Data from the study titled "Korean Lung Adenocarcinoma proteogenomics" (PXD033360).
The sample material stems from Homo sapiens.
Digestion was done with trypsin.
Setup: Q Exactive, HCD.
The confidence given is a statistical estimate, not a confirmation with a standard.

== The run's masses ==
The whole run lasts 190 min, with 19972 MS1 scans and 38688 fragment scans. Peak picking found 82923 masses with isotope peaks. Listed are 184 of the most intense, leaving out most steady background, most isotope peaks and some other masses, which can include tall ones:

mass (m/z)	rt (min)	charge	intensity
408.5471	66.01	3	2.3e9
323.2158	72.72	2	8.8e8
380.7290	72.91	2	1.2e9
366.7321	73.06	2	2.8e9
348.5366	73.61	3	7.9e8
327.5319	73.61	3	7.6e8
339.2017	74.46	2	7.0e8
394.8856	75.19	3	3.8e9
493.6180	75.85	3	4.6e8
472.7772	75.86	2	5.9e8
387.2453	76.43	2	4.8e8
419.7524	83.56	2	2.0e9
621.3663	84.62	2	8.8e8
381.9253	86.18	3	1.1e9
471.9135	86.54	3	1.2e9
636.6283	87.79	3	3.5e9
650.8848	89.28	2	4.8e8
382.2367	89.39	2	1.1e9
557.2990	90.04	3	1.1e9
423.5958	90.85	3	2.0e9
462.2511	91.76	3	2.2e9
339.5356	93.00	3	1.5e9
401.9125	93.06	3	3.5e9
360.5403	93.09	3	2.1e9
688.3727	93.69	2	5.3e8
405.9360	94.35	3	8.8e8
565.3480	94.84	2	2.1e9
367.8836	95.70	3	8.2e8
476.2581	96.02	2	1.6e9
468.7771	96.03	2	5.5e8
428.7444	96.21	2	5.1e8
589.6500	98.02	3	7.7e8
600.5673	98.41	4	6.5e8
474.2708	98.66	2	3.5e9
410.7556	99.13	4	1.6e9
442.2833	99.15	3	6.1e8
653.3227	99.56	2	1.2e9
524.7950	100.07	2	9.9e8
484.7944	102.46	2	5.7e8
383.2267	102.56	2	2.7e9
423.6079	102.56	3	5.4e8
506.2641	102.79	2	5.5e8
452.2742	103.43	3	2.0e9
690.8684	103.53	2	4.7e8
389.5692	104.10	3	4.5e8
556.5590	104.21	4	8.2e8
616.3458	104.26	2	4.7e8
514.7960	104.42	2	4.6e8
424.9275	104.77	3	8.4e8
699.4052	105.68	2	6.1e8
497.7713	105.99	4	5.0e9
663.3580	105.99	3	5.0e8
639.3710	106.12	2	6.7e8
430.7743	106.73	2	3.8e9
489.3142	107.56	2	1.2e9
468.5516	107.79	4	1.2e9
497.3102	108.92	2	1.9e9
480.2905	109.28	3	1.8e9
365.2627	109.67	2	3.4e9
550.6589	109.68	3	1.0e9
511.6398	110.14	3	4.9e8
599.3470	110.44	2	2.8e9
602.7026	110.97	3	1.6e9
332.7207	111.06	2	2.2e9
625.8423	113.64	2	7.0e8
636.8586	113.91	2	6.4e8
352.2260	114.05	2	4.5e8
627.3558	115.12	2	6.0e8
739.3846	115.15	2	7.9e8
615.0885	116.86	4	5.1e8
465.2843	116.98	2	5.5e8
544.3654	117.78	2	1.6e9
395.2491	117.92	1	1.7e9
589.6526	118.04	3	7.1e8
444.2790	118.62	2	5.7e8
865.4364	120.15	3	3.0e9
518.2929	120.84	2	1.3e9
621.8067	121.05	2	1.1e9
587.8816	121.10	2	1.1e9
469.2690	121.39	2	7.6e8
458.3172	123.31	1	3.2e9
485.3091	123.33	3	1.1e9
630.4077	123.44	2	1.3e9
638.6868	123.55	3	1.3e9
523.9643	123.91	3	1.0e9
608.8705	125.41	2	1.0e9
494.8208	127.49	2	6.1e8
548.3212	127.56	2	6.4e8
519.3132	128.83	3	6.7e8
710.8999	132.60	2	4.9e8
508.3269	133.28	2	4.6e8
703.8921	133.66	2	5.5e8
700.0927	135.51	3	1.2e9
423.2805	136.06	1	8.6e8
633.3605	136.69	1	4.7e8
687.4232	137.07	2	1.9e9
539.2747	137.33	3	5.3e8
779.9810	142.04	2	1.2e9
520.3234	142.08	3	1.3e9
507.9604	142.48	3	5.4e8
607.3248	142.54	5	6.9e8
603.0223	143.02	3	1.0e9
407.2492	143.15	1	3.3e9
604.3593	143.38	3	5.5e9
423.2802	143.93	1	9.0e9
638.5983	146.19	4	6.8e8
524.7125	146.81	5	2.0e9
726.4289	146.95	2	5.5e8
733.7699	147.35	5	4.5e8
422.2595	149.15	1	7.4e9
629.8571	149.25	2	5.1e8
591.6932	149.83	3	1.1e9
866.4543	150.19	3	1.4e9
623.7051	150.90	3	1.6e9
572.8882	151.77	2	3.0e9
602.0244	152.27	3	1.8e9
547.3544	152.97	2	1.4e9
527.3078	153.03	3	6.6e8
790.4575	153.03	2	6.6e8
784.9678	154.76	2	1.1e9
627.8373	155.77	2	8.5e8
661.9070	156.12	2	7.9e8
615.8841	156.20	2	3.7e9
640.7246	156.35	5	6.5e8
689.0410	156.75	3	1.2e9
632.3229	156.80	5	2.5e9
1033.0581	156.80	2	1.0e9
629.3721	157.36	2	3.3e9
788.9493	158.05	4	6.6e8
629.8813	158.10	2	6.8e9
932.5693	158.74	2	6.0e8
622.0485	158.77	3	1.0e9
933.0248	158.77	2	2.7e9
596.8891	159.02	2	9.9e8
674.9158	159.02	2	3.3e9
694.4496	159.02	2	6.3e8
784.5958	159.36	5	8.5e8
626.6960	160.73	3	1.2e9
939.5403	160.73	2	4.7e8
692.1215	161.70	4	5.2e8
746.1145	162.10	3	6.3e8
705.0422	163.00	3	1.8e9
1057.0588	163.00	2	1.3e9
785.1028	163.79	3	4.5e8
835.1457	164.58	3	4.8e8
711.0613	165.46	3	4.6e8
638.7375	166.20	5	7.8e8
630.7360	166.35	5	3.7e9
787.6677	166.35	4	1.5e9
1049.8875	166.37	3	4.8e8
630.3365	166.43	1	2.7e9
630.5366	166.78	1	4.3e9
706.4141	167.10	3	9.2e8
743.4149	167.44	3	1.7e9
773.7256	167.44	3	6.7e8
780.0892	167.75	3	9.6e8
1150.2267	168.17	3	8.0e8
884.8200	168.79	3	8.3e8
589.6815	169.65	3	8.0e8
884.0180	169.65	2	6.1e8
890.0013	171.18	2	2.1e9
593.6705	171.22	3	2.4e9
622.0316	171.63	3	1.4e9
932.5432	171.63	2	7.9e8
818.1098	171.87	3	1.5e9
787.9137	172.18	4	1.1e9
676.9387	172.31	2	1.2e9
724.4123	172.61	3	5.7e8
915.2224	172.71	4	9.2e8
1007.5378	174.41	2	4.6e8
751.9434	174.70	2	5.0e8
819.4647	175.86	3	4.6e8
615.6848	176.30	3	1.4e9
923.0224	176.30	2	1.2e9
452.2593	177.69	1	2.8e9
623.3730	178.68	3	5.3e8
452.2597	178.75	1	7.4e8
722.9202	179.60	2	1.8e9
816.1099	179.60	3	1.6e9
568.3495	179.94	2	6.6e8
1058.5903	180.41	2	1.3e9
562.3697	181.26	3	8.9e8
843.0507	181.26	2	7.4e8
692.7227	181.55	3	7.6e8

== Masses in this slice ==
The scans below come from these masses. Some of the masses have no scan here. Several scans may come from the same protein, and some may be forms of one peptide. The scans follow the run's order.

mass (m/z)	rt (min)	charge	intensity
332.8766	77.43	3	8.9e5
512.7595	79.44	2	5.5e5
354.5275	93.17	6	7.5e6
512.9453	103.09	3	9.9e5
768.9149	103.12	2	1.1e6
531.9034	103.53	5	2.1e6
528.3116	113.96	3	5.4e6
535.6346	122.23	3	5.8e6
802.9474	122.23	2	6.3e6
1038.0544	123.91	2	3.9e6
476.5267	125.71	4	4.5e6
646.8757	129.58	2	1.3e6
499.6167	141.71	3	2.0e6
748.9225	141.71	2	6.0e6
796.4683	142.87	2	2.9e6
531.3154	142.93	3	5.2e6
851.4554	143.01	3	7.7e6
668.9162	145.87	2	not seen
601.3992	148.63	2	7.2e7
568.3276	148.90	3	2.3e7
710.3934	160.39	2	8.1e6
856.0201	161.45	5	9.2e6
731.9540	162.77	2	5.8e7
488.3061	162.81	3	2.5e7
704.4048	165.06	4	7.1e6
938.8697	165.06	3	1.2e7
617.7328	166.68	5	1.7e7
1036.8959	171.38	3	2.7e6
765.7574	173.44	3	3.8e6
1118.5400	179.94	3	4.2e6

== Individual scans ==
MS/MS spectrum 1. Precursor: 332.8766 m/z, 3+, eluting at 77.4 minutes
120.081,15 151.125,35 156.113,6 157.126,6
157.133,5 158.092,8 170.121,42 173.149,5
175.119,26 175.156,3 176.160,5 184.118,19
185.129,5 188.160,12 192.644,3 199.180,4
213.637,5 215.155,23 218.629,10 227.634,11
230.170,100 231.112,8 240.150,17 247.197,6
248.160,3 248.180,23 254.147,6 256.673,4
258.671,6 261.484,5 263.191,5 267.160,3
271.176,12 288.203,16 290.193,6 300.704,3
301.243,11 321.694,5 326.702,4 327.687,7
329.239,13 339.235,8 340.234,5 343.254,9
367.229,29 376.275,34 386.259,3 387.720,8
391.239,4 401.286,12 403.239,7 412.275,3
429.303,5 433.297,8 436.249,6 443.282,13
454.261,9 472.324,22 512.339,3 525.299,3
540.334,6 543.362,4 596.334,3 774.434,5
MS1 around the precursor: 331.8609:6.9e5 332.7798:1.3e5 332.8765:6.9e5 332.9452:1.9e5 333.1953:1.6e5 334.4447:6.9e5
Peptide call: (tmt)-HSAAILR [firm]
Labelled peaks: 175.119 = y1 | 288.203 = y2 | 401.286 = y3 | 472.324 = y4 | 543.362 = y5 | 367.229 = b1 | 184.118 = b1²⁺ | 454.261 = b2 | 227.634 = b2²⁺ | 525.299 = b3 | 596.334 = b4 | 158.092 = y1-NH3 | 271.176 = y2-NH3 | 436.249 = b2-H2O | 218.629 = b2-H2O²⁺ | 254.147 = b3-H2O²⁺ | 339.235 = a1 | 230.170 = intact tag

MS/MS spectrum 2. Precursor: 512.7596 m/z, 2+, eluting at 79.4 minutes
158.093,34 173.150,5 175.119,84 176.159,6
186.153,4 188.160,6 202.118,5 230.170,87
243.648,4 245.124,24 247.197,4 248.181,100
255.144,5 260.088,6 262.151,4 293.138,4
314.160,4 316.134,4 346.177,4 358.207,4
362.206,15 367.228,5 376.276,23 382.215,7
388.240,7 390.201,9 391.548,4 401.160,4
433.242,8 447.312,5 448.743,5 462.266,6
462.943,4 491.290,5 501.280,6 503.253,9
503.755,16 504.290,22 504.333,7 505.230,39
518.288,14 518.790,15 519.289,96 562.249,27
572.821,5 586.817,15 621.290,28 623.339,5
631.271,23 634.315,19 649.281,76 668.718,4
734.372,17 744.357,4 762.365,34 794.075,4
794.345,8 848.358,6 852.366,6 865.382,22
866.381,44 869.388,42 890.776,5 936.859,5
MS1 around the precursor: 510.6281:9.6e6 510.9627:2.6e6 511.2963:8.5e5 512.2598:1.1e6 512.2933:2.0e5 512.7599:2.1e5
Peptide call: (tmt)-C(cam)DGSLSR via the M+1 peak [firm]
Labelled peaks: 175.119 = y1 | 262.151 = y2 | 462.266 = y4 | 519.289 = y5 | 634.315 = y6 | 390.201 = b1 | 505.230 = b2 | 562.249 = b3 | 649.281 = b4 | 762.365 = b5 | 158.093 = y1-NH3 | 245.124 = y2-NH3 | 358.207 = y3-NH3 | 501.280 = y5-H2O | 631.271 = b4-H2O | 744.357 = b5-H2O | 362.206 = a1 | 621.290 = a4 | 734.372 = a5 | 503.253 = parent-H2O²⁺ | 260.088 = internal DGS | 230.170 = intact tag | 503.755 = parent-H2O²⁺ isotope

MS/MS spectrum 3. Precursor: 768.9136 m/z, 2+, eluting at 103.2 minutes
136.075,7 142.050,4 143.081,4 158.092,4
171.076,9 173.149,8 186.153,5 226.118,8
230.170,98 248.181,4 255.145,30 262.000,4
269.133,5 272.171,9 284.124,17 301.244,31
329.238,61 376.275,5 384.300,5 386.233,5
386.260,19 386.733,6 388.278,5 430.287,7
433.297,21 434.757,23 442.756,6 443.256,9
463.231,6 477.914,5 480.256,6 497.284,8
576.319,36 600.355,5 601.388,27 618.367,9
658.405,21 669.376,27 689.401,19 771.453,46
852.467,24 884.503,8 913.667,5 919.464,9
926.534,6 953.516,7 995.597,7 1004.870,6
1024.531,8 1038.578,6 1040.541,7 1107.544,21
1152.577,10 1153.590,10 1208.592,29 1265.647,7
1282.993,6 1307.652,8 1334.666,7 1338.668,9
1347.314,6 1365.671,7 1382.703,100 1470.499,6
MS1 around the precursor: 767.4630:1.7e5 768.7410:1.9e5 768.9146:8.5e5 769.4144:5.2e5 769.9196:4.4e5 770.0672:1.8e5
Peptide call: (tmt)-VTSTAYTSPQPR [firm]
Labelled peaks: 272.171 = y2 | 497.284 = y4 | 919.464 = y8 | 1107.544 = y10 | 1208.592 = y11 | 329.238 = b1 | 430.287 = b2 | 618.367 = b4 | 689.401 = b5 | 852.467 = b6 | 953.516 = b7 | 1040.541 = b8 | 158.092 = y1-NH3 | 255.145 = y2-NH3 | 480.256 = y4-NH3 | 600.355 = b4-H2O | 301.244 = a1 | 136.075 = Imm-Y | 230.170 = intact tag

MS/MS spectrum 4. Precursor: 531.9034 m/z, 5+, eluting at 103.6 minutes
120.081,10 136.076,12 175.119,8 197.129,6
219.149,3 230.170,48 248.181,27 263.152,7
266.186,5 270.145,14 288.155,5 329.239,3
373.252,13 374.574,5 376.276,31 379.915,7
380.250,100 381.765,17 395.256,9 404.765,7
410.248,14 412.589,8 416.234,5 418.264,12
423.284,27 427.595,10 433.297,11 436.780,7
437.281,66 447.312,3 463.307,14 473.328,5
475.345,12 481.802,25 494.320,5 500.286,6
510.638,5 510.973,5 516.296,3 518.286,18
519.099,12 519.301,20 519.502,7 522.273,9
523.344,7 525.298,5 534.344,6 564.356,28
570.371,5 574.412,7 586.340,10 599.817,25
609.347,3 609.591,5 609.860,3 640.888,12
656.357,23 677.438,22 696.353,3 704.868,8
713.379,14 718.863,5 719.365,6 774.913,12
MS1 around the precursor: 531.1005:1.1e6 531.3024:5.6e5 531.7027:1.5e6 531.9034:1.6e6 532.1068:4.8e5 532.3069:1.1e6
Peptide call: (tmt)-K(tmt)TGQPM(ox)INLYTDRETGK(tmt) [good]
Labelled peaks: 376.276 = y1 | 433.297 = y2 | 534.344 = y3 | 410.248 = y5²⁺ | 518.286 = y7²⁺ | 599.817 = y8²⁺ | 656.357 = y9²⁺ | 713.379 = y10²⁺ | 373.252 = b3²⁺ | 437.281 = b4²⁺ | 704.868 = y10-NH3²⁺ | 519.099 = parent-CH4SO⁵⁺ | 136.076 = Imm-Y | 230.170 = intact tag | 519.301 = parent-CH4SO⁵⁺ isotope | 519.502 = parent-CH4SO⁵⁺ 2nd isotope

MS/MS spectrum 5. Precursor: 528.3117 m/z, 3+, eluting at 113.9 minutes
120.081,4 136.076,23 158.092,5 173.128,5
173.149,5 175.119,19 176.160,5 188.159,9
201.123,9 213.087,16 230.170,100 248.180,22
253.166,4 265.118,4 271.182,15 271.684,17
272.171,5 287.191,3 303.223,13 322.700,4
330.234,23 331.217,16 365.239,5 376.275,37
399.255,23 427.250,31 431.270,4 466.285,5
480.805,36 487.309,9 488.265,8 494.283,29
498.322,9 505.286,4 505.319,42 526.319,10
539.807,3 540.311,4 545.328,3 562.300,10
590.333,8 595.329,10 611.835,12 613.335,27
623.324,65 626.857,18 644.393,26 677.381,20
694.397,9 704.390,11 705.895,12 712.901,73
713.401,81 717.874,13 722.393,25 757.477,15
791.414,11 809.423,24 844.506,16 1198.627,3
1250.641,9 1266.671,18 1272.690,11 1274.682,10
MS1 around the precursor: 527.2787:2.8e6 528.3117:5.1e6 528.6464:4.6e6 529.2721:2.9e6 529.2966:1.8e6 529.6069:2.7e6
Peptide call: (tmt)-TYEVSLREK(tmt) [firm]
Labelled peaks: 376.275 = y1 | 505.319 = y2 | 253.166 = y2²⁺ | 431.270 = y5²⁺ | 480.805 = y6²⁺ | 545.328 = y7²⁺ | 626.857 = y8²⁺ | 331.217 = b1 | 494.283 = b2 | 623.324 = b3 | 722.393 = b4 | 809.423 = b5 | 539.807 = b7²⁺ | 487.309 = y2-H2O | 644.393 = y3-NH3 | 322.700 = y3-NH3²⁺ | 757.477 = y4-NH3 | 844.506 = y5-NH3 | 704.390 = b4-H2O | 791.414 = b5-H2O | 303.223 = a1 | 466.285 = a2 | 595.329 = a3 | 694.397 = a4 | 136.076 = Imm-Y | 230.170 = intact tag | 540.311 = b7²⁺ isotope

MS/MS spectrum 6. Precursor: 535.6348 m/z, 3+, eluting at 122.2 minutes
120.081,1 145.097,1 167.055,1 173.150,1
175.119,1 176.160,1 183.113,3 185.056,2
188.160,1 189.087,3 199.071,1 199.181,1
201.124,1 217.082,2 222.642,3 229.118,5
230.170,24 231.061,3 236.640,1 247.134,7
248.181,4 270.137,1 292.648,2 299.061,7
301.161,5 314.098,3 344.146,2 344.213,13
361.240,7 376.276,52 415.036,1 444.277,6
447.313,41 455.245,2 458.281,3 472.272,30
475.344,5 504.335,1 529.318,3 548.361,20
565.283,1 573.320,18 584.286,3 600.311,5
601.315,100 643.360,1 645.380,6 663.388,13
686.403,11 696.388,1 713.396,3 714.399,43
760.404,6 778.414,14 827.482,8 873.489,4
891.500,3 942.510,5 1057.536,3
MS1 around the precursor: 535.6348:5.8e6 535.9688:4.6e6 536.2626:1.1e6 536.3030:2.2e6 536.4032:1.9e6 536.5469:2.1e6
Peptide call: (tmt)-NQEILDDTAK(tmt) [firm]
Labelled peaks: 376.276 = y1 | 447.313 = y2 | 548.361 = y3 | 663.388 = y4 | 778.414 = y5 | 891.500 = y6 | 344.213 = b1 | 472.272 = b2 | 601.315 = b3 | 714.399 = b4 | 827.482 = b5 | 942.510 = b6 | 1057.536 = b7 | 645.380 = y4-H2O | 760.404 = y5-H2O | 873.489 = y6-H2O | 455.245 = b2-NH3 | 584.286 = b3-NH3 | 696.388 = b4-H2O | 444.277 = a2 | 573.320 = a3 | 686.403 = a4 | 189.087 = internal DT-CO | 199.071 = internal DT-H2O | 201.124 = internal LD-CO | 217.082 = internal DT | 229.118 = internal LD | 231.061 = internal DD | 344.146 = internal LDD | 230.170 = intact tag

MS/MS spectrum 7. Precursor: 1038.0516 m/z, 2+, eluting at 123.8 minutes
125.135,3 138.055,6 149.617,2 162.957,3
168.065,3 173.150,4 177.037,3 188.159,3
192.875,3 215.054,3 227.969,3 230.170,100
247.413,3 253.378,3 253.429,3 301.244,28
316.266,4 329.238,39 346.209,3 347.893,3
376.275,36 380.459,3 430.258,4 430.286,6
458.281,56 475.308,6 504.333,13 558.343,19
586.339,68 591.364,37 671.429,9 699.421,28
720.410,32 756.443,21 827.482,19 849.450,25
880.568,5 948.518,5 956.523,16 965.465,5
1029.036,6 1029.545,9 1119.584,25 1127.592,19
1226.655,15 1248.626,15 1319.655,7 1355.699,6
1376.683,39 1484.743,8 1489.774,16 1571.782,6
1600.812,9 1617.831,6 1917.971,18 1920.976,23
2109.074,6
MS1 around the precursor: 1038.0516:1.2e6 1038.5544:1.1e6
Peptide call: (tmt)-VEQLGAEGNVEESQK(tmt) [firm]
Labelled peaks: 376.275 = y1 | 504.333 = y2 | 591.364 = y3 | 720.410 = y4 | 849.450 = y5 | 948.518 = y6 | 1119.584 = y8 | 1248.626 = y9 | 1319.655 = y10 | 1376.683 = y11 | 1489.774 = y12 | 1617.831 = y13 | 329.238 = b1 | 458.281 = b2 | 586.339 = b3 | 699.421 = b4 | 756.443 = b5 | 827.482 = b6 | 956.523 = b7 | 1127.592 = b9 | 1226.655 = b10 | 1355.699 = b11 | 1484.743 = b12 | 1571.782 = b13 | 1600.812 = y13-NH3 | 301.244 = a1 | 430.286 = a2 | 558.343 = a3 | 671.429 = a4 | 1029.545 = parent-NH3²⁺ | 230.170 = intact tag

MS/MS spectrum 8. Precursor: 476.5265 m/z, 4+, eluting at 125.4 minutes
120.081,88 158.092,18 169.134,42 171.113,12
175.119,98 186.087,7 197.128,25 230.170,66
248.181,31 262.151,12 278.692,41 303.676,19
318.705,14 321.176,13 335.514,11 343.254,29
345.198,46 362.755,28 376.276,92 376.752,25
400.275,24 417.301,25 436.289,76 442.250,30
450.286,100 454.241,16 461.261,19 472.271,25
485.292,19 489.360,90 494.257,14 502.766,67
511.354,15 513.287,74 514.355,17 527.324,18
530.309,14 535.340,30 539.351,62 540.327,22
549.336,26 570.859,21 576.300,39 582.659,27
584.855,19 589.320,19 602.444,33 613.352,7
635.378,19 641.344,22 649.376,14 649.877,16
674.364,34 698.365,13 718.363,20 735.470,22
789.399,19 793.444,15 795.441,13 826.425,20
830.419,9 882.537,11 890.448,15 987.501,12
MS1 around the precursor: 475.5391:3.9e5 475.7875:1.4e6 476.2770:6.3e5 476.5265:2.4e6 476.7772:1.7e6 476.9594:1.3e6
Peptide call: (tmt)-LGRPVFPTAEQFRR [firm]
Labelled peaks: 175.119 = y1 | 303.676 = y4²⁺ | 454.241 = y7²⁺ | 502.766 = y8²⁺ | 335.514 = y8³⁺ | 576.300 = y9²⁺ | 674.364 = y11²⁺ | 343.254 = b1 | 400.275 = b2 | 278.692 = b3²⁺ | 376.752 = b5²⁺ | 450.286 = b6²⁺ | 549.336 = b8²⁺ | 584.855 = b9²⁺ | 649.376 = b10²⁺ | 158.092 = y1-NH3 | 461.261 = y3-NH3 | 589.320 = y4-NH3 | 718.363 = y5-NH3 | 789.399 = y6-NH3 | 890.448 = y7-NH3 | 987.501 = y8-NH3 | 494.257 = y8-NH3²⁺ | 539.351 = b3-NH3 | 318.705 = b4-NH3²⁺ | 735.470 = b5-NH3 | 882.537 = b6-NH3 | 540.327 = b8-H2O²⁺ | 472.271 = parent-NH3⁴⁺ | 169.134 = internal PV-CO | 197.128 = internal PV | 120.081 = Imm-F | 230.170 = intact tag | 649.877 = b10²⁺ isotope

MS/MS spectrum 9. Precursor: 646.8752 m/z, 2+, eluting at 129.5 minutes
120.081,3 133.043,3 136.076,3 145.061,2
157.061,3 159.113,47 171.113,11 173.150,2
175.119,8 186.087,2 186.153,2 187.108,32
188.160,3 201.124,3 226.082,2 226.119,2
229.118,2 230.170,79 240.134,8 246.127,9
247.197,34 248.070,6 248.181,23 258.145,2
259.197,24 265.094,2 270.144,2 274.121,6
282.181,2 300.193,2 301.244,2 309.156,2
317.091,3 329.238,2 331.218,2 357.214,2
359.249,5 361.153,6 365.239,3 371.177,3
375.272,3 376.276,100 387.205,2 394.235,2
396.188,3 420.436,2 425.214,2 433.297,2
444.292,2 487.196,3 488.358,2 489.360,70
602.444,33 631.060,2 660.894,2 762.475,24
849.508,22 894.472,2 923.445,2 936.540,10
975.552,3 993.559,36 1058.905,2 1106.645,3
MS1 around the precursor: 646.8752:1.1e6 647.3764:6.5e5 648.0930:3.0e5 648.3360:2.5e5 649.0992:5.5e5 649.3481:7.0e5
Peptide call: SVIGSSC(cam)LIK(tmt) [firm]
Labelled peaks: 376.276 = y1 | 489.360 = y2 | 602.444 = y3 | 762.475 = y4 | 849.508 = y5 | 936.540 = y6 | 993.559 = y7 | 1106.645 = y8 | 187.108 = b2 | 300.193 = b3 | 357.214 = b4 | 359.249 = y1-NH3 | 975.552 = y7-H2O | 282.181 = b3-H2O | 159.113 = a2 | 145.061 = internal GS | 171.113 = internal IG | 240.134 = internal IGS-H2O | 246.127 = internal C(cam)L-CO | 248.070 = internal SC(cam) | 258.145 = internal IGS | 274.121 = internal C(cam)L | 361.153 = internal SC(cam)L | 387.205 = internal C(cam)LI | 133.043 = Imm-C(cam) | 230.170 = intact tag

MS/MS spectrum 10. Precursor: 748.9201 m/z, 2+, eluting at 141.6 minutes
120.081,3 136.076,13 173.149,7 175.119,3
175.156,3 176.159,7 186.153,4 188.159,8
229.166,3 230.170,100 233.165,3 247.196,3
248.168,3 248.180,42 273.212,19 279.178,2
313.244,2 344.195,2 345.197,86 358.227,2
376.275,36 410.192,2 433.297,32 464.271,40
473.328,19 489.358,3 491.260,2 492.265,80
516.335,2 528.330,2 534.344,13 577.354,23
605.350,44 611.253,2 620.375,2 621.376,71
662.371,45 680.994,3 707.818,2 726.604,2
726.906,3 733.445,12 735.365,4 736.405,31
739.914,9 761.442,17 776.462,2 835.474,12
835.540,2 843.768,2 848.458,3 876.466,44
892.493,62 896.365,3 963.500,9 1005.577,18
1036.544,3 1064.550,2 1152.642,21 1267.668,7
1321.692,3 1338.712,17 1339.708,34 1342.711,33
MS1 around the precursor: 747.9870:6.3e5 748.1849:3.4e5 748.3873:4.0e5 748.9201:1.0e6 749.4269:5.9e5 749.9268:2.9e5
Peptide call: (tmt)-DFIGVDSTGK(tmt) [firm]
Labelled peaks: 376.275 = y1 | 433.297 = y2 | 534.344 = y3 | 621.376 = y4 | 736.405 = y5 | 835.474 = y6 | 892.493 = y7 | 1005.577 = y8 | 1152.642 = y9 | 345.197 = b1 | 492.265 = b2 | 605.350 = b3 | 662.371 = b4 | 761.442 = b5 | 876.466 = b6 | 963.500 = b7 | 1064.550 = b8 | 516.335 = y3-H2O | 464.271 = a2 | 577.354 = a3 | 733.445 = a5 | 1036.544 = a8 | 739.914 = parent-H2O²⁺ | 120.081 = Imm-F | 230.170 = intact tag

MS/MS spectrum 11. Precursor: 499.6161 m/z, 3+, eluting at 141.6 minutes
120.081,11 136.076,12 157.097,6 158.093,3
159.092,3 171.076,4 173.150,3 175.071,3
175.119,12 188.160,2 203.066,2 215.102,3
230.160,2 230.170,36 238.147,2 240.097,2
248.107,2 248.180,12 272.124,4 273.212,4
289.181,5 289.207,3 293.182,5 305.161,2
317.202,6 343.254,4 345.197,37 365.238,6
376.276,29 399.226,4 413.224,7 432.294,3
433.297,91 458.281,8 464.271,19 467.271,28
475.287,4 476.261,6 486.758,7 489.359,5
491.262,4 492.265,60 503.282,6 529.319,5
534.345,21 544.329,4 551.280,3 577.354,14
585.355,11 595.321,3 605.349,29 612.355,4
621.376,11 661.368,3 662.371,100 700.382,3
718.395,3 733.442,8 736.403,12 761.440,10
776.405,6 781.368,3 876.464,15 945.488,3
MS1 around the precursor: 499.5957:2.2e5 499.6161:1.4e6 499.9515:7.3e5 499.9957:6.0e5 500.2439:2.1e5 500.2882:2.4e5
Same neutral mass as scan 10, at another charge and at about the same time. The peaks in common include that scan's b4, b5, b6, y1, y2, y3, y4 and y5.
Peptide call: (tmt)-DFIGVDSTGK(tmt) [firm]
Labelled peaks: 376.276 = y1 | 433.297 = y2 | 534.345 = y3 | 621.376 = y4 | 736.403 = y5 | 345.197 = b1 | 492.265 = b2 | 605.349 = b3 | 662.371 = b4 | 761.440 = b5 | 876.464 = b6 | 718.395 = y5-H2O | 945.488 = b7-H2O | 317.202 = a1 | 464.271 = a2 | 577.354 = a3 | 733.442 = a5 | 157.097 = internal GV | 175.071 = internal DS-CO | 203.066 = internal DS | 215.102 = internal VD | 272.124 = internal GVD | 120.081 = Imm-F | 230.170 = intact tag

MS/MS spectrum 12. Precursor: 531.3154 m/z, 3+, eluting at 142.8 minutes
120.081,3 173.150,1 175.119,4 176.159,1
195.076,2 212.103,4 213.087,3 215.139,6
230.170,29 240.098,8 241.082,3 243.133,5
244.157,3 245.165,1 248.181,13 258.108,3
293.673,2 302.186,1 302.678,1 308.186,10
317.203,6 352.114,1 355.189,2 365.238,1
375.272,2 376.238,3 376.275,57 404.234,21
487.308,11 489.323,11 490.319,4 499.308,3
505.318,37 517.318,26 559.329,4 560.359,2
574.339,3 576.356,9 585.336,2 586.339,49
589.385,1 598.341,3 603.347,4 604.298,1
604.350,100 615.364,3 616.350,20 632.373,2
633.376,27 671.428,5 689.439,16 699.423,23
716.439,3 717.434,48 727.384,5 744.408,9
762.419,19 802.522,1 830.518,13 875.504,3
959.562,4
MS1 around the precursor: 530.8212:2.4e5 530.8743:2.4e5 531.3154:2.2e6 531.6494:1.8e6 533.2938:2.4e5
Peptide call: (tmt)-SSISILEQEK(tmt) [firm]
Labelled peaks: 376.275 = y1 | 505.318 = y2 | 633.376 = y3 | 762.419 = y4 | 875.504 = y5 | 317.203 = b1 | 404.234 = b2 | 517.318 = b3 | 604.350 = b4 | 717.434 = b5 | 830.518 = b6 | 959.562 = b7 | 487.308 = y2-H2O | 244.157 = y2-H2O²⁺ | 615.364 = y3-H2O | 616.350 = y3-NH3 | 308.186 = y3-H2O²⁺ | 744.408 = y4-H2O | 499.308 = b3-H2O | 586.339 = b4-H2O | 699.423 = b5-H2O | 376.238 = a2 | 489.323 = a3 | 576.356 = a4 | 689.439 = a5 | 802.522 = a6 | 215.139 = internal LE-CO | 240.098 = internal EQ-H2O | 243.133 = internal LE | 258.108 = internal EQ | 230.170 = intact tag

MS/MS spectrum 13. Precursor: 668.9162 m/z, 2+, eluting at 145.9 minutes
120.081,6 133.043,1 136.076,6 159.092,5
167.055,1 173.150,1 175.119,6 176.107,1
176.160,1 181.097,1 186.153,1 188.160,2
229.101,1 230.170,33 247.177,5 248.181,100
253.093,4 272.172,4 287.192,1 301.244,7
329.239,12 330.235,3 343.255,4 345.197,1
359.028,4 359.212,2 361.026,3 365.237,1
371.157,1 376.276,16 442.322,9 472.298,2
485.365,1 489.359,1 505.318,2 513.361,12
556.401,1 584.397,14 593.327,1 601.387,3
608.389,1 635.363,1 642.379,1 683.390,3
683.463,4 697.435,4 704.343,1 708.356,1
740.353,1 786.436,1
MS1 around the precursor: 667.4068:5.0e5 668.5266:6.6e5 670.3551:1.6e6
Peptide call: unknown

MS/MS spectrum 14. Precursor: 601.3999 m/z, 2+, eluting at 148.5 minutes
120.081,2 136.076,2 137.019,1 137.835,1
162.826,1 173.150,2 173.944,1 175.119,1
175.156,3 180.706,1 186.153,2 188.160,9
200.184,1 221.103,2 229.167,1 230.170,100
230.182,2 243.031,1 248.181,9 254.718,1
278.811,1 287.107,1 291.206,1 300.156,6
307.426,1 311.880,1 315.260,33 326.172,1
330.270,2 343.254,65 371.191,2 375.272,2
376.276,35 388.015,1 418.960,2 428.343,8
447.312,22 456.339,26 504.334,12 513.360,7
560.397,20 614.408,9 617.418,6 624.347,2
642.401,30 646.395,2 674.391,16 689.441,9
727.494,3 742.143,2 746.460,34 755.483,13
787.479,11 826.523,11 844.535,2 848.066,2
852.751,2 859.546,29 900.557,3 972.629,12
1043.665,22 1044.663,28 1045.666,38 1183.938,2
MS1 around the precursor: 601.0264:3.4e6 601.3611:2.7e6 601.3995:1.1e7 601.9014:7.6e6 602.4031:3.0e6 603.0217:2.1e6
Peptide call: (tmt)-LIGELAK(tmt) [firm]
Labelled peaks: 376.276 = y1 | 447.312 = y2 | 560.397 = y3 | 689.441 = y4 | 746.460 = y5 | 859.546 = y6 | 343.254 = b1 | 456.339 = b2 | 513.360 = b3 | 642.401 = b4 | 755.483 = b5 | 826.523 = b6 | 315.260 = a1 | 428.343 = a2 | 614.408 = a4 | 727.494 = a5 | 300.156 = internal IGE | 371.191 = internal GELA | 230.170 = intact tag

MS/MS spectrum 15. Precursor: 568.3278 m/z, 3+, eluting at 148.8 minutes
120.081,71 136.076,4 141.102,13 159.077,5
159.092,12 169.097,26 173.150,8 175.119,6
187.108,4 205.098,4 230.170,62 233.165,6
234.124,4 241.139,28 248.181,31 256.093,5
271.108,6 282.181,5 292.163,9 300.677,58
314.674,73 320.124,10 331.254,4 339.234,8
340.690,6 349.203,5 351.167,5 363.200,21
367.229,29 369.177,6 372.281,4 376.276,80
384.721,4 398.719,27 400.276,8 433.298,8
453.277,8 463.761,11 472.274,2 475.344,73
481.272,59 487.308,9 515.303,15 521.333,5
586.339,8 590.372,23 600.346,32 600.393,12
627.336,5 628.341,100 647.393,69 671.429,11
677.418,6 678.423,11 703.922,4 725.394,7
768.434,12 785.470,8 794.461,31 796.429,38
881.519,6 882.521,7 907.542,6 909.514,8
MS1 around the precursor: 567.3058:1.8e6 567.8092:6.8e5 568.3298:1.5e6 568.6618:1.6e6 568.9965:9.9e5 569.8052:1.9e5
Peptide call: (tmt)-HNFPALFGDVK(tmt) [firm]
Labelled peaks: 376.276 = y1 | 475.344 = y2 | 590.372 = y3 | 647.393 = y4 | 794.461 = y5 | 907.542 = y6 | 367.229 = b1 | 481.272 = b2 | 241.139 = b2²⁺ | 628.341 = b3 | 314.674 = b3²⁺ | 725.394 = b4 | 363.200 = b4²⁺ | 796.429 = b5 | 398.719 = b5²⁺ | 909.514 = b6 | 339.234 = a1 | 453.277 = a2 | 600.346 = a3 | 768.434 = a5 | 881.519 = a6 | 141.102 = internal PA-CO | 169.097 = internal PA | 205.098 = internal FG | 282.181 = internal PAL | 320.124 = internal FGD | 120.081 = Imm-F | 230.170 = intact tag

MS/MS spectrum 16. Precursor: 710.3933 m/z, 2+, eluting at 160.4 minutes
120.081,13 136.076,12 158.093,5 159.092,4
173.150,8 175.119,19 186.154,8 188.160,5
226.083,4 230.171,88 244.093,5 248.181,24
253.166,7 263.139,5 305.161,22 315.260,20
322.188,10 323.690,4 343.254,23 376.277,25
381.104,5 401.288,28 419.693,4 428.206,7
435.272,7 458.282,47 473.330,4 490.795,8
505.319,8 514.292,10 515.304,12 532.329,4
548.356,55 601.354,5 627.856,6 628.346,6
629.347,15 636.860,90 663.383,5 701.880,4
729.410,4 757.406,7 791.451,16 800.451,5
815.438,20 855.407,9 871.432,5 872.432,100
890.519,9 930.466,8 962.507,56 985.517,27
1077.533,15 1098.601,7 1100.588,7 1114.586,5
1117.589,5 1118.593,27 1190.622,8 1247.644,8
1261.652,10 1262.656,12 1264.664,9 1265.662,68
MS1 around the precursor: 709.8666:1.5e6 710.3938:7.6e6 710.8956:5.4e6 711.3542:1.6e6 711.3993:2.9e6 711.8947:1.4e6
Peptide call: (tmt)-LDGNQDLIRF [firm]
Labelled peaks: 322.188 = y2 | 435.272 = y3 | 548.356 = y4 | 663.383 = y5 | 962.507 = y8 | 1077.533 = y9 | 343.254 = b1 | 458.282 = b2 | 515.304 = b3 | 629.347 = b4 | 757.406 = b5 | 872.432 = b6 | 985.517 = b7 | 1098.601 = b8 | 627.856 = b9²⁺ | 305.161 = y2-NH3 | 855.407 = b6-NH3 | 315.260 = a1 | 601.354 = a4 | 729.410 = a5 | 701.880 = parent-NH3²⁺ | 244.093 = internal QD | 120.081 = Imm-F | 230.171 = intact tag

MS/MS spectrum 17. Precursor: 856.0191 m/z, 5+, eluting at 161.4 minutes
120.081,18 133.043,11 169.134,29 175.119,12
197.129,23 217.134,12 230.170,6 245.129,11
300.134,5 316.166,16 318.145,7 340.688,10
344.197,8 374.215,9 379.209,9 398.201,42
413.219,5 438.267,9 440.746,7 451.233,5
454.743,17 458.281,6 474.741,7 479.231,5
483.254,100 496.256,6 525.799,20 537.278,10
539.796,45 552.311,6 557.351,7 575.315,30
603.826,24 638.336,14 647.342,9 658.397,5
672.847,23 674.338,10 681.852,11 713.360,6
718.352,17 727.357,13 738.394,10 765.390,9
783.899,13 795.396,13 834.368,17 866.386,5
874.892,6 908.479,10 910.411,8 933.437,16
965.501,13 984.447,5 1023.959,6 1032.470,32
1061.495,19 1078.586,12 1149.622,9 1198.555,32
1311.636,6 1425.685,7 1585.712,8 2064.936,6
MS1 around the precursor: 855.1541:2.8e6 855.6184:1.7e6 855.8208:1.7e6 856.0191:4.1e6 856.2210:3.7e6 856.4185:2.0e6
Peptide call: (tmt)-AHNQDLGLAGSC(cam)LPVFSTLPFAYC(cam)NIHQVC(cam)HYAQR via the M+2 peak [firm]
Labelled peaks: 175.119 = y1 | 374.215 = y3 | 537.278 = y4 | 674.338 = y5 | 834.368 = y6 | 933.437 = y7 | 1061.495 = y8 | 1198.555 = y9 | 1311.636 = y10 | 1425.685 = y11 | 1585.712 = y12 | 874.892 = y13²⁺ | 910.411 = y14²⁺ | 1032.470 = y16²⁺ | 438.267 = b2 | 552.311 = b3 | 340.688 = b4²⁺ | 795.396 = b5 | 398.201 = b5²⁺ | 908.479 = b6 | 454.743 = b6²⁺ | 965.501 = b7 | 483.254 = b7²⁺ | 1078.586 = b8 | 539.796 = b8²⁺ | 1149.622 = b9 | 575.315 = b9²⁺ | 603.826 = b10²⁺ | 647.342 = b11²⁺ | 727.357 = b12²⁺ | 783.899 = b13²⁺ | 866.386 = y13-NH3²⁺ | 1023.959 = y16-NH3²⁺ | 474.741 = b7-NH3²⁺ | 638.336 = b11-H2O²⁺ | 718.352 = b12-H2O²⁺ | 169.134 = internal PV-CO | 197.129 = internal PV | 217.134 = internal PF-CO | 245.129 = internal PF | 316.166 = internal PFA | 344.197 = internal PVF | 379.209 = internal IHQ | 479.231 = internal PFAY | 120.081 = Imm-F | 133.043 = Imm-C(cam) | 230.170 = intact tag

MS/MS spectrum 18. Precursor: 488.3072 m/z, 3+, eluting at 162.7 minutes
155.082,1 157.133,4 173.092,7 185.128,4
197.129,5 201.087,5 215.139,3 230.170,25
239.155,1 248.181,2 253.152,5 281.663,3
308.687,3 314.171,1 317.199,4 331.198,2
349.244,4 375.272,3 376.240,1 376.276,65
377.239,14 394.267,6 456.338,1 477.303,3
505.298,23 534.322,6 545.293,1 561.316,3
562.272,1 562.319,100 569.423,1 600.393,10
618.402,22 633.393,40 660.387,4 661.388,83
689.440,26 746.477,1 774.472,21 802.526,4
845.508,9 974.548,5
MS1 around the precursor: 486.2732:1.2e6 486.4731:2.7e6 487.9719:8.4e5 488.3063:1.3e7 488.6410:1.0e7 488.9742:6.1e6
Peptide call: (tmt)-FQGVIAELK(tmt) [firm]
Labelled peaks: 376.276 = y1 | 618.402 = y3 | 689.440 = y4 | 802.526 = y5 | 377.239 = b1 | 505.298 = b2 | 562.319 = b3 | 661.388 = b4 | 774.472 = b5 | 845.508 = b6 | 974.548 = b7 | 600.393 = y3-H2O | 545.293 = b3-NH3 | 349.244 = a1 | 477.303 = a2 | 534.322 = a3 | 633.393 = a4 | 746.477 = a5 | 157.133 = internal IA-CO | 173.092 = internal AE-CO | 185.128 = internal IA | 201.087 = internal AE | 314.171 = internal IAE | 230.170 = intact tag

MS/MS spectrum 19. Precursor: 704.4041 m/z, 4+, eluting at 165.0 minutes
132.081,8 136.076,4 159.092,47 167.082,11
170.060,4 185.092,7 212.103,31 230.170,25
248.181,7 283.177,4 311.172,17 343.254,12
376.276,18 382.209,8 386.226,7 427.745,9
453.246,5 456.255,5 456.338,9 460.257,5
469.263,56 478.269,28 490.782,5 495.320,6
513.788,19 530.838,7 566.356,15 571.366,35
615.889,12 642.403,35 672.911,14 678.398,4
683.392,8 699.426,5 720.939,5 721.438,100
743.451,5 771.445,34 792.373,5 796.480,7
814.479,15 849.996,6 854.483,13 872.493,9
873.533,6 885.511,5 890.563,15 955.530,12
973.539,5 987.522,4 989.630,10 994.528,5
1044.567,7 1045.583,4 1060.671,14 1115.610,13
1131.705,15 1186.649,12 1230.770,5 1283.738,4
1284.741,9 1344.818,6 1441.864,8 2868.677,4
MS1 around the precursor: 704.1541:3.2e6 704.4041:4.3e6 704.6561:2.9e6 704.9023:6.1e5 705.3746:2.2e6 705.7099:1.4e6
Peptide call: (tmt)-LIDAETTAAAWPNVAAVSITGRK(tmt) via the M+1 peak [firm]
Labelled peaks: 376.276 = y1 | 890.563 = y6 | 989.630 = y7 | 495.320 = y7²⁺ | 1060.671 = y8 | 530.838 = y8²⁺ | 1131.705 = y9 | 566.356 = y9²⁺ | 1230.770 = y10 | 615.889 = y10²⁺ | 1344.818 = y11 | 672.911 = y11²⁺ | 1441.864 = y12 | 721.438 = y12²⁺ | 814.479 = y13²⁺ | 849.996 = y14²⁺ | 885.511 = y15²⁺ | 343.254 = b1 | 456.338 = b2 | 571.366 = b3 | 642.403 = b4 | 771.445 = b5 | 872.493 = b6 | 973.539 = b7 | 1115.610 = b9 | 1186.649 = b10 | 873.533 = y6-NH3 | 854.483 = b6-H2O | 955.530 = b7-H2O | 743.451 = a5 | 212.103 = internal PN | 311.172 = internal PNV | 382.209 = internal PNVA | 453.246 = internal PNVAA | 159.092 = Imm-W | 230.170 = intact tag

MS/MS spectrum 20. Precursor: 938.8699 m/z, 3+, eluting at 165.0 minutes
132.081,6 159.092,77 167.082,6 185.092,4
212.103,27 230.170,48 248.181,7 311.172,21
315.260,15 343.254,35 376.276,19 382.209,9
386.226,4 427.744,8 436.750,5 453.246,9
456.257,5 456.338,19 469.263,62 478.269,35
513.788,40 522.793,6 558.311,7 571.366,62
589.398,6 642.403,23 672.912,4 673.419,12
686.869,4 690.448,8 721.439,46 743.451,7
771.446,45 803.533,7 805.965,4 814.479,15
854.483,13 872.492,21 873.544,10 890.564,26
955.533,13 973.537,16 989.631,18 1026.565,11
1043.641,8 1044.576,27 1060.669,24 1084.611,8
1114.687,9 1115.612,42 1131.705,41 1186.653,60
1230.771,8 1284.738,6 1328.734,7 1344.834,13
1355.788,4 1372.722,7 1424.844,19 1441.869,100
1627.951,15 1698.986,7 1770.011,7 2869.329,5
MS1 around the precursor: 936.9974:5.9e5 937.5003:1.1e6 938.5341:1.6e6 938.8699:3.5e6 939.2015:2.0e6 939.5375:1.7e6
Peptide call: (tmt)-LIDAETTAAAWPNVAAVSITGRK(tmt) via the M+1 peak [firm]
Labelled peaks: 376.276 = y1 | 589.398 = y3 | 690.448 = y4 | 803.533 = y5 | 890.564 = y6 | 989.631 = y7 | 1060.669 = y8 | 1131.705 = y9 | 1230.771 = y10 | 672.912 = y11²⁺ | 1441.869 = y12 | 721.439 = y12²⁺ | 1627.951 = y13 | 814.479 = y13²⁺ | 1698.986 = y14 | 1770.011 = y15 | 343.254 = b1 | 456.338 = b2 | 571.366 = b3 | 642.403 = b4 | 771.446 = b5 | 872.492 = b6 | 973.537 = b7 | 1044.576 = b8 | 1115.612 = b9 | 1186.653 = b10 | 1372.722 = b11 | 673.419 = y4-NH3 | 873.544 = y6-NH3 | 1043.641 = y8-NH3 | 1114.687 = y9-NH3 | 1424.844 = y12-NH3 | 805.965 = y13-NH3²⁺ | 854.483 = b6-H2O | 955.533 = b7-H2O | 1026.565 = b8-H2O | 315.260 = a1 | 743.451 = a5 | 212.103 = internal PN | 311.172 = internal PNV | 382.209 = internal PNVA | 453.246 = internal PNVAA | 159.092 = Imm-W | 230.170 = intact tag

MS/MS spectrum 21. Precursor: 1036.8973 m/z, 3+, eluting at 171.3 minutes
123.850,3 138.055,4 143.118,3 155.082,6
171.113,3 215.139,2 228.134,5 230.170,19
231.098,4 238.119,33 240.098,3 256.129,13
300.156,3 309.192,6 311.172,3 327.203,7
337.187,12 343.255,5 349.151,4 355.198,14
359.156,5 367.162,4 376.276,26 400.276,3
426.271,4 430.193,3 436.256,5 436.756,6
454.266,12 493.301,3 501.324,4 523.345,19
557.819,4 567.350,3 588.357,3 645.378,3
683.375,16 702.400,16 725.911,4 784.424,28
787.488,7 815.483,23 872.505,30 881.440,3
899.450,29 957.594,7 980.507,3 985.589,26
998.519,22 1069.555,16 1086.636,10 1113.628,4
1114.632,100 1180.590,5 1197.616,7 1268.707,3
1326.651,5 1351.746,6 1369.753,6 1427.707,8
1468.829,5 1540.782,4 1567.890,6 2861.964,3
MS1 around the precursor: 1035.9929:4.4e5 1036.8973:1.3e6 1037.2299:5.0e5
Peptide call: (tmt)-IGTSGGIGLEPGTVVITEQAVDTC(cam)FK(tmt) via the M+1 peak [firm]
Labelled peaks: 376.276 = y1 | 523.345 = y2 | 683.375 = y3 | 784.424 = y4 | 899.450 = y5 | 998.519 = y6 | 1069.555 = y7 | 1197.616 = y8 | 1326.651 = y9 | 1427.707 = y10 | 1540.782 = y11 | 343.255 = b1 | 400.276 = b2 | 501.324 = b3 | 588.357 = b4 | 645.378 = b5 | 702.400 = b6 | 815.483 = b7 | 872.505 = b8 | 985.589 = b9 | 1114.632 = b10 | 1268.707 = b12 | 1369.753 = b13 | 1468.829 = b14 | 1567.890 = b15 | 881.440 = y5-H2O | 980.507 = y6-H2O | 1180.590 = y8-NH3 | 1351.746 = b13-H2O | 787.488 = a7 | 957.594 = a9 | 1086.636 = a10 | 143.118 = internal GI-CO | 155.082 = internal PG | 171.113 = internal GI | 215.139 = internal IT | 228.134 = internal GGI | 231.098 = internal TE | 238.119 = internal PGT-H2O | 256.129 = internal PGT | 300.156 = internal GLE | 355.198 = internal PGTV | 359.156 = internal TEQ | 430.193 = internal TEQA | 454.266 = internal PGTVV | 567.350 = internal PGTVVI | 230.170 = intact tag

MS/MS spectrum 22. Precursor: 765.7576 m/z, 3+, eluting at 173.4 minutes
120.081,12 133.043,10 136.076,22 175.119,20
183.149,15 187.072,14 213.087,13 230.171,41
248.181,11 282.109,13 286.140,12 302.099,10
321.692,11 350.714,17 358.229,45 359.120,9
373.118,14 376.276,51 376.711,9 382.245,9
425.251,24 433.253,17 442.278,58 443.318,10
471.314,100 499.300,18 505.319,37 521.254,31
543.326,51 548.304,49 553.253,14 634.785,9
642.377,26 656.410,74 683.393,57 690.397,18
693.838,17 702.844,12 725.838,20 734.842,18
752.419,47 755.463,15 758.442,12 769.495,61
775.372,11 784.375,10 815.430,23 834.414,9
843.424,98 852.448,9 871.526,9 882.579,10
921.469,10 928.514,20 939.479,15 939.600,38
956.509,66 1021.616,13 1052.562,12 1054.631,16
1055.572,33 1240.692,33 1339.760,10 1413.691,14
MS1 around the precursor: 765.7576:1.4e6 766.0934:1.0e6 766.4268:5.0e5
Peptide call: (tmt)-QLPDC(cam)IVGEDGLILTPLGR [firm]
Labelled peaks: 175.119 = y1 | 442.278 = y4 | 543.326 = y5 | 656.410 = y6 | 769.495 = y7 | 882.579 = y8 | 939.600 = y9 | 1054.631 = y10 | 1240.692 = y12 | 1339.760 = y13 | 358.229 = b1 | 471.314 = b2 | 683.393 = b4 | 843.424 = b5 | 956.509 = b6 | 1055.572 = b7 | 1413.691 = b11 | 425.251 = y4-NH3 | 939.479 = b6-NH3 | 443.318 = a2 | 815.430 = a5 | 928.514 = a6 | 187.072 = internal GE | 213.087 = internal PD | 286.140 = internal VGE | 302.099 = internal GED | 359.120 = internal GEDG | 373.118 = internal PDC(cam) | 133.043 = Imm-C(cam) | 230.171 = intact tag

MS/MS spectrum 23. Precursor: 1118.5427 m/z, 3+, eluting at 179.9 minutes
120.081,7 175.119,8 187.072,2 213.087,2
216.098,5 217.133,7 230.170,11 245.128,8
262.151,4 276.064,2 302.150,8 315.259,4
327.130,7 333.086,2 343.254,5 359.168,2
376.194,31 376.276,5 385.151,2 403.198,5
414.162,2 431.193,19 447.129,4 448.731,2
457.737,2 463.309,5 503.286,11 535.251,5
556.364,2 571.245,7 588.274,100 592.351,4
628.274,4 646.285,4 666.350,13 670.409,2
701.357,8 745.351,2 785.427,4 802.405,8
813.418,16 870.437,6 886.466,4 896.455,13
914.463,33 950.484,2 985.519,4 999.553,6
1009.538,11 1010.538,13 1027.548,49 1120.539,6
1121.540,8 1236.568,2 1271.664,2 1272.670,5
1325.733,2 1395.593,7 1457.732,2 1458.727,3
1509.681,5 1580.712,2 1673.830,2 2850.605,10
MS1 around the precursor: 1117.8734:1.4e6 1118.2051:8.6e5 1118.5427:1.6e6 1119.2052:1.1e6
Peptide call: (tmt)-LC(cam)YFTLPFGESQVAIC(cam)DGNFTIPDNSR via the M+3 peak [good]
Labelled peaks: 175.119 = y1 | 262.151 = y2 | 376.194 = y3 | 588.274 = y5 | 701.357 = y6 | 802.405 = y7 | 1120.539 = y10 | 1395.593 = y12 | 343.254 = b1 | 503.286 = b2 | 666.350 = b3 | 813.418 = b4 | 914.463 = b5 | 1027.548 = b6 | 1271.664 = b8 | 1457.732 = b10 | 359.168 = y3-NH3 | 571.245 = y5-NH3 | 896.455 = b5-H2O | 1009.538 = b6-H2O | 315.259 = a1 | 785.427 = a4 | 886.466 = a5 | 999.553 = a6 | 187.072 = internal GE | 213.087 = internal PD | 216.098 = internal SQ | 217.133 = internal PF-CO | 245.128 = internal PF | 276.064 = internal C(cam)D | 302.150 = internal PFG | 327.130 = internal PDN | 333.086 = internal C(cam)DG | 414.162 = internal PDNS | 431.193 = internal PFGE | 447.129 = internal C(cam)DGN | 646.285 = internal PFGESQ | 120.081 = Imm-F | 230.170 = intact tag | 1010.538 = b6-H2O isotope | 1121.540 = y10 isotope | 1272.670 = b8 isotope | 1458.727 = b10 isotope

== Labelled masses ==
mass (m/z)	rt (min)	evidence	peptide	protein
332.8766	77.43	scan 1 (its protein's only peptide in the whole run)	(tmt)-HSAAILR	SP2 (rests on one peptide)
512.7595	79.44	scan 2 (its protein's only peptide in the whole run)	(tmt)-C(cam)DGSLSR via the M+1 peak	BOD1L1 (rests on one peptide)
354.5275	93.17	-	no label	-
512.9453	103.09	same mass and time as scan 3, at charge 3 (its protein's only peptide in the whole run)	(tmt)-VTSTAYTSPQPR	CYP24A1 (rests on one peptide)
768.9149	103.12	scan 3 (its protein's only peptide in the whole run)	(tmt)-VTSTAYTSPQPR	CYP24A1 (rests on one peptide)
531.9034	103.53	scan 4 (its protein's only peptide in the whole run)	(tmt)-K(tmt)TGQPM(ox)INLYTDRETGK(tmt)	FUS (rests on one peptide)
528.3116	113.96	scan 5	(tmt)-TYEVSLREK(tmt)	DDB1
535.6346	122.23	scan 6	(tmt)-NQEILDDTAK(tmt)	MIA3
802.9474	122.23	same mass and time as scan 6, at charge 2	(tmt)-NQEILDDTAK(tmt)	MIA3
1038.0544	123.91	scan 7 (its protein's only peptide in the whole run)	(tmt)-VEQLGAEGNVEESQK(tmt)	LUC7L2 (rests on one peptide)
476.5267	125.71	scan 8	(tmt)-LGRPVFPTAEQFRR	IDUA
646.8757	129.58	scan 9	SVIGSSC(cam)LIK(tmt)	EIF2B3
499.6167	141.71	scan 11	(tmt)-DFIGVDSTGK(tmt)	EIF2B3
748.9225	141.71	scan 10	(tmt)-DFIGVDSTGK(tmt)	EIF2B3
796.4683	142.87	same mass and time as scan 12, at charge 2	(tmt)-SSISILEQEK(tmt)	IDUA
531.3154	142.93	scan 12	(tmt)-SSISILEQEK(tmt)	IDUA
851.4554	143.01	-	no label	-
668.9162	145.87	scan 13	no label	-
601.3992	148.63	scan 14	(tmt)-LIGELAK(tmt)	S100A13
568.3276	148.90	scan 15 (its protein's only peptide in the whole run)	(tmt)-HNFPALFGDVK(tmt)	UPP1 (rests on one peptide)
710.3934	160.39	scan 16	(tmt)-LDGNQDLIRF	IDH2
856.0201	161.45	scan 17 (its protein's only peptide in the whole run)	(tmt)-AHNQDLGLAGSC(cam)LPVFSTLPFAYC(cam)NIHQVC(cam)HYAQR via the M+2 peak	COL4A4 (rests on one peptide)
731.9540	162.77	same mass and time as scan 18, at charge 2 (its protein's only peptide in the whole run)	(tmt)-FQGVIAELK(tmt)	COL18A1 (rests on one peptide)
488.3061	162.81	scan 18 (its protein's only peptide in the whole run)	(tmt)-FQGVIAELK(tmt)	COL18A1 (rests on one peptide)
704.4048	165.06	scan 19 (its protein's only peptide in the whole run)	(tmt)-LIDAETTAAAWPNVAAVSITGRK(tmt) via the M+1 peak	TKFC (rests on one peptide)
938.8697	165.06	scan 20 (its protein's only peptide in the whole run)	(tmt)-LIDAETTAAAWPNVAAVSITGRK(tmt) via the M+1 peak	TKFC (rests on one peptide)
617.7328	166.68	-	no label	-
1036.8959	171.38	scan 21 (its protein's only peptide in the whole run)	(tmt)-IGTSGGIGLEPGTVVITEQAVDTC(cam)FK(tmt) via the M+1 peak	UPP1 (rests on one peptide)
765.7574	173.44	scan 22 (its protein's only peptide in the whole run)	(tmt)-QLPDC(cam)IVGEDGLILTPLGR	SMPD4 (rests on one peptide)
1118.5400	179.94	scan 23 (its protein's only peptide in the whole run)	(tmt)-LC(cam)YFTLPFGESQVAIC(cam)DGNFTIPDNSR via the M+3 peak	AAK1 (rests on one peptide)

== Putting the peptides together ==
- Scans 8 and 12: 2 peptides of Alpha-L-iduronidase (IDUA, P35475). These scans cover residues 268-277 and 490-503 of its 653 residues.
- Scans 9, 10 and 11: 2 peptides of Translation initiation factor eIF2B subunit gamma (EIF2B3, Q9NR50). These scans cover residues 156-165 and 373-382 of its 452 residues.
- Scans 15 and 21: 2 peptides of Uridine phosphorylase 1 (UPP1, Q16831). These scans cover residues 44-54 and 139-164 of its 310 residues.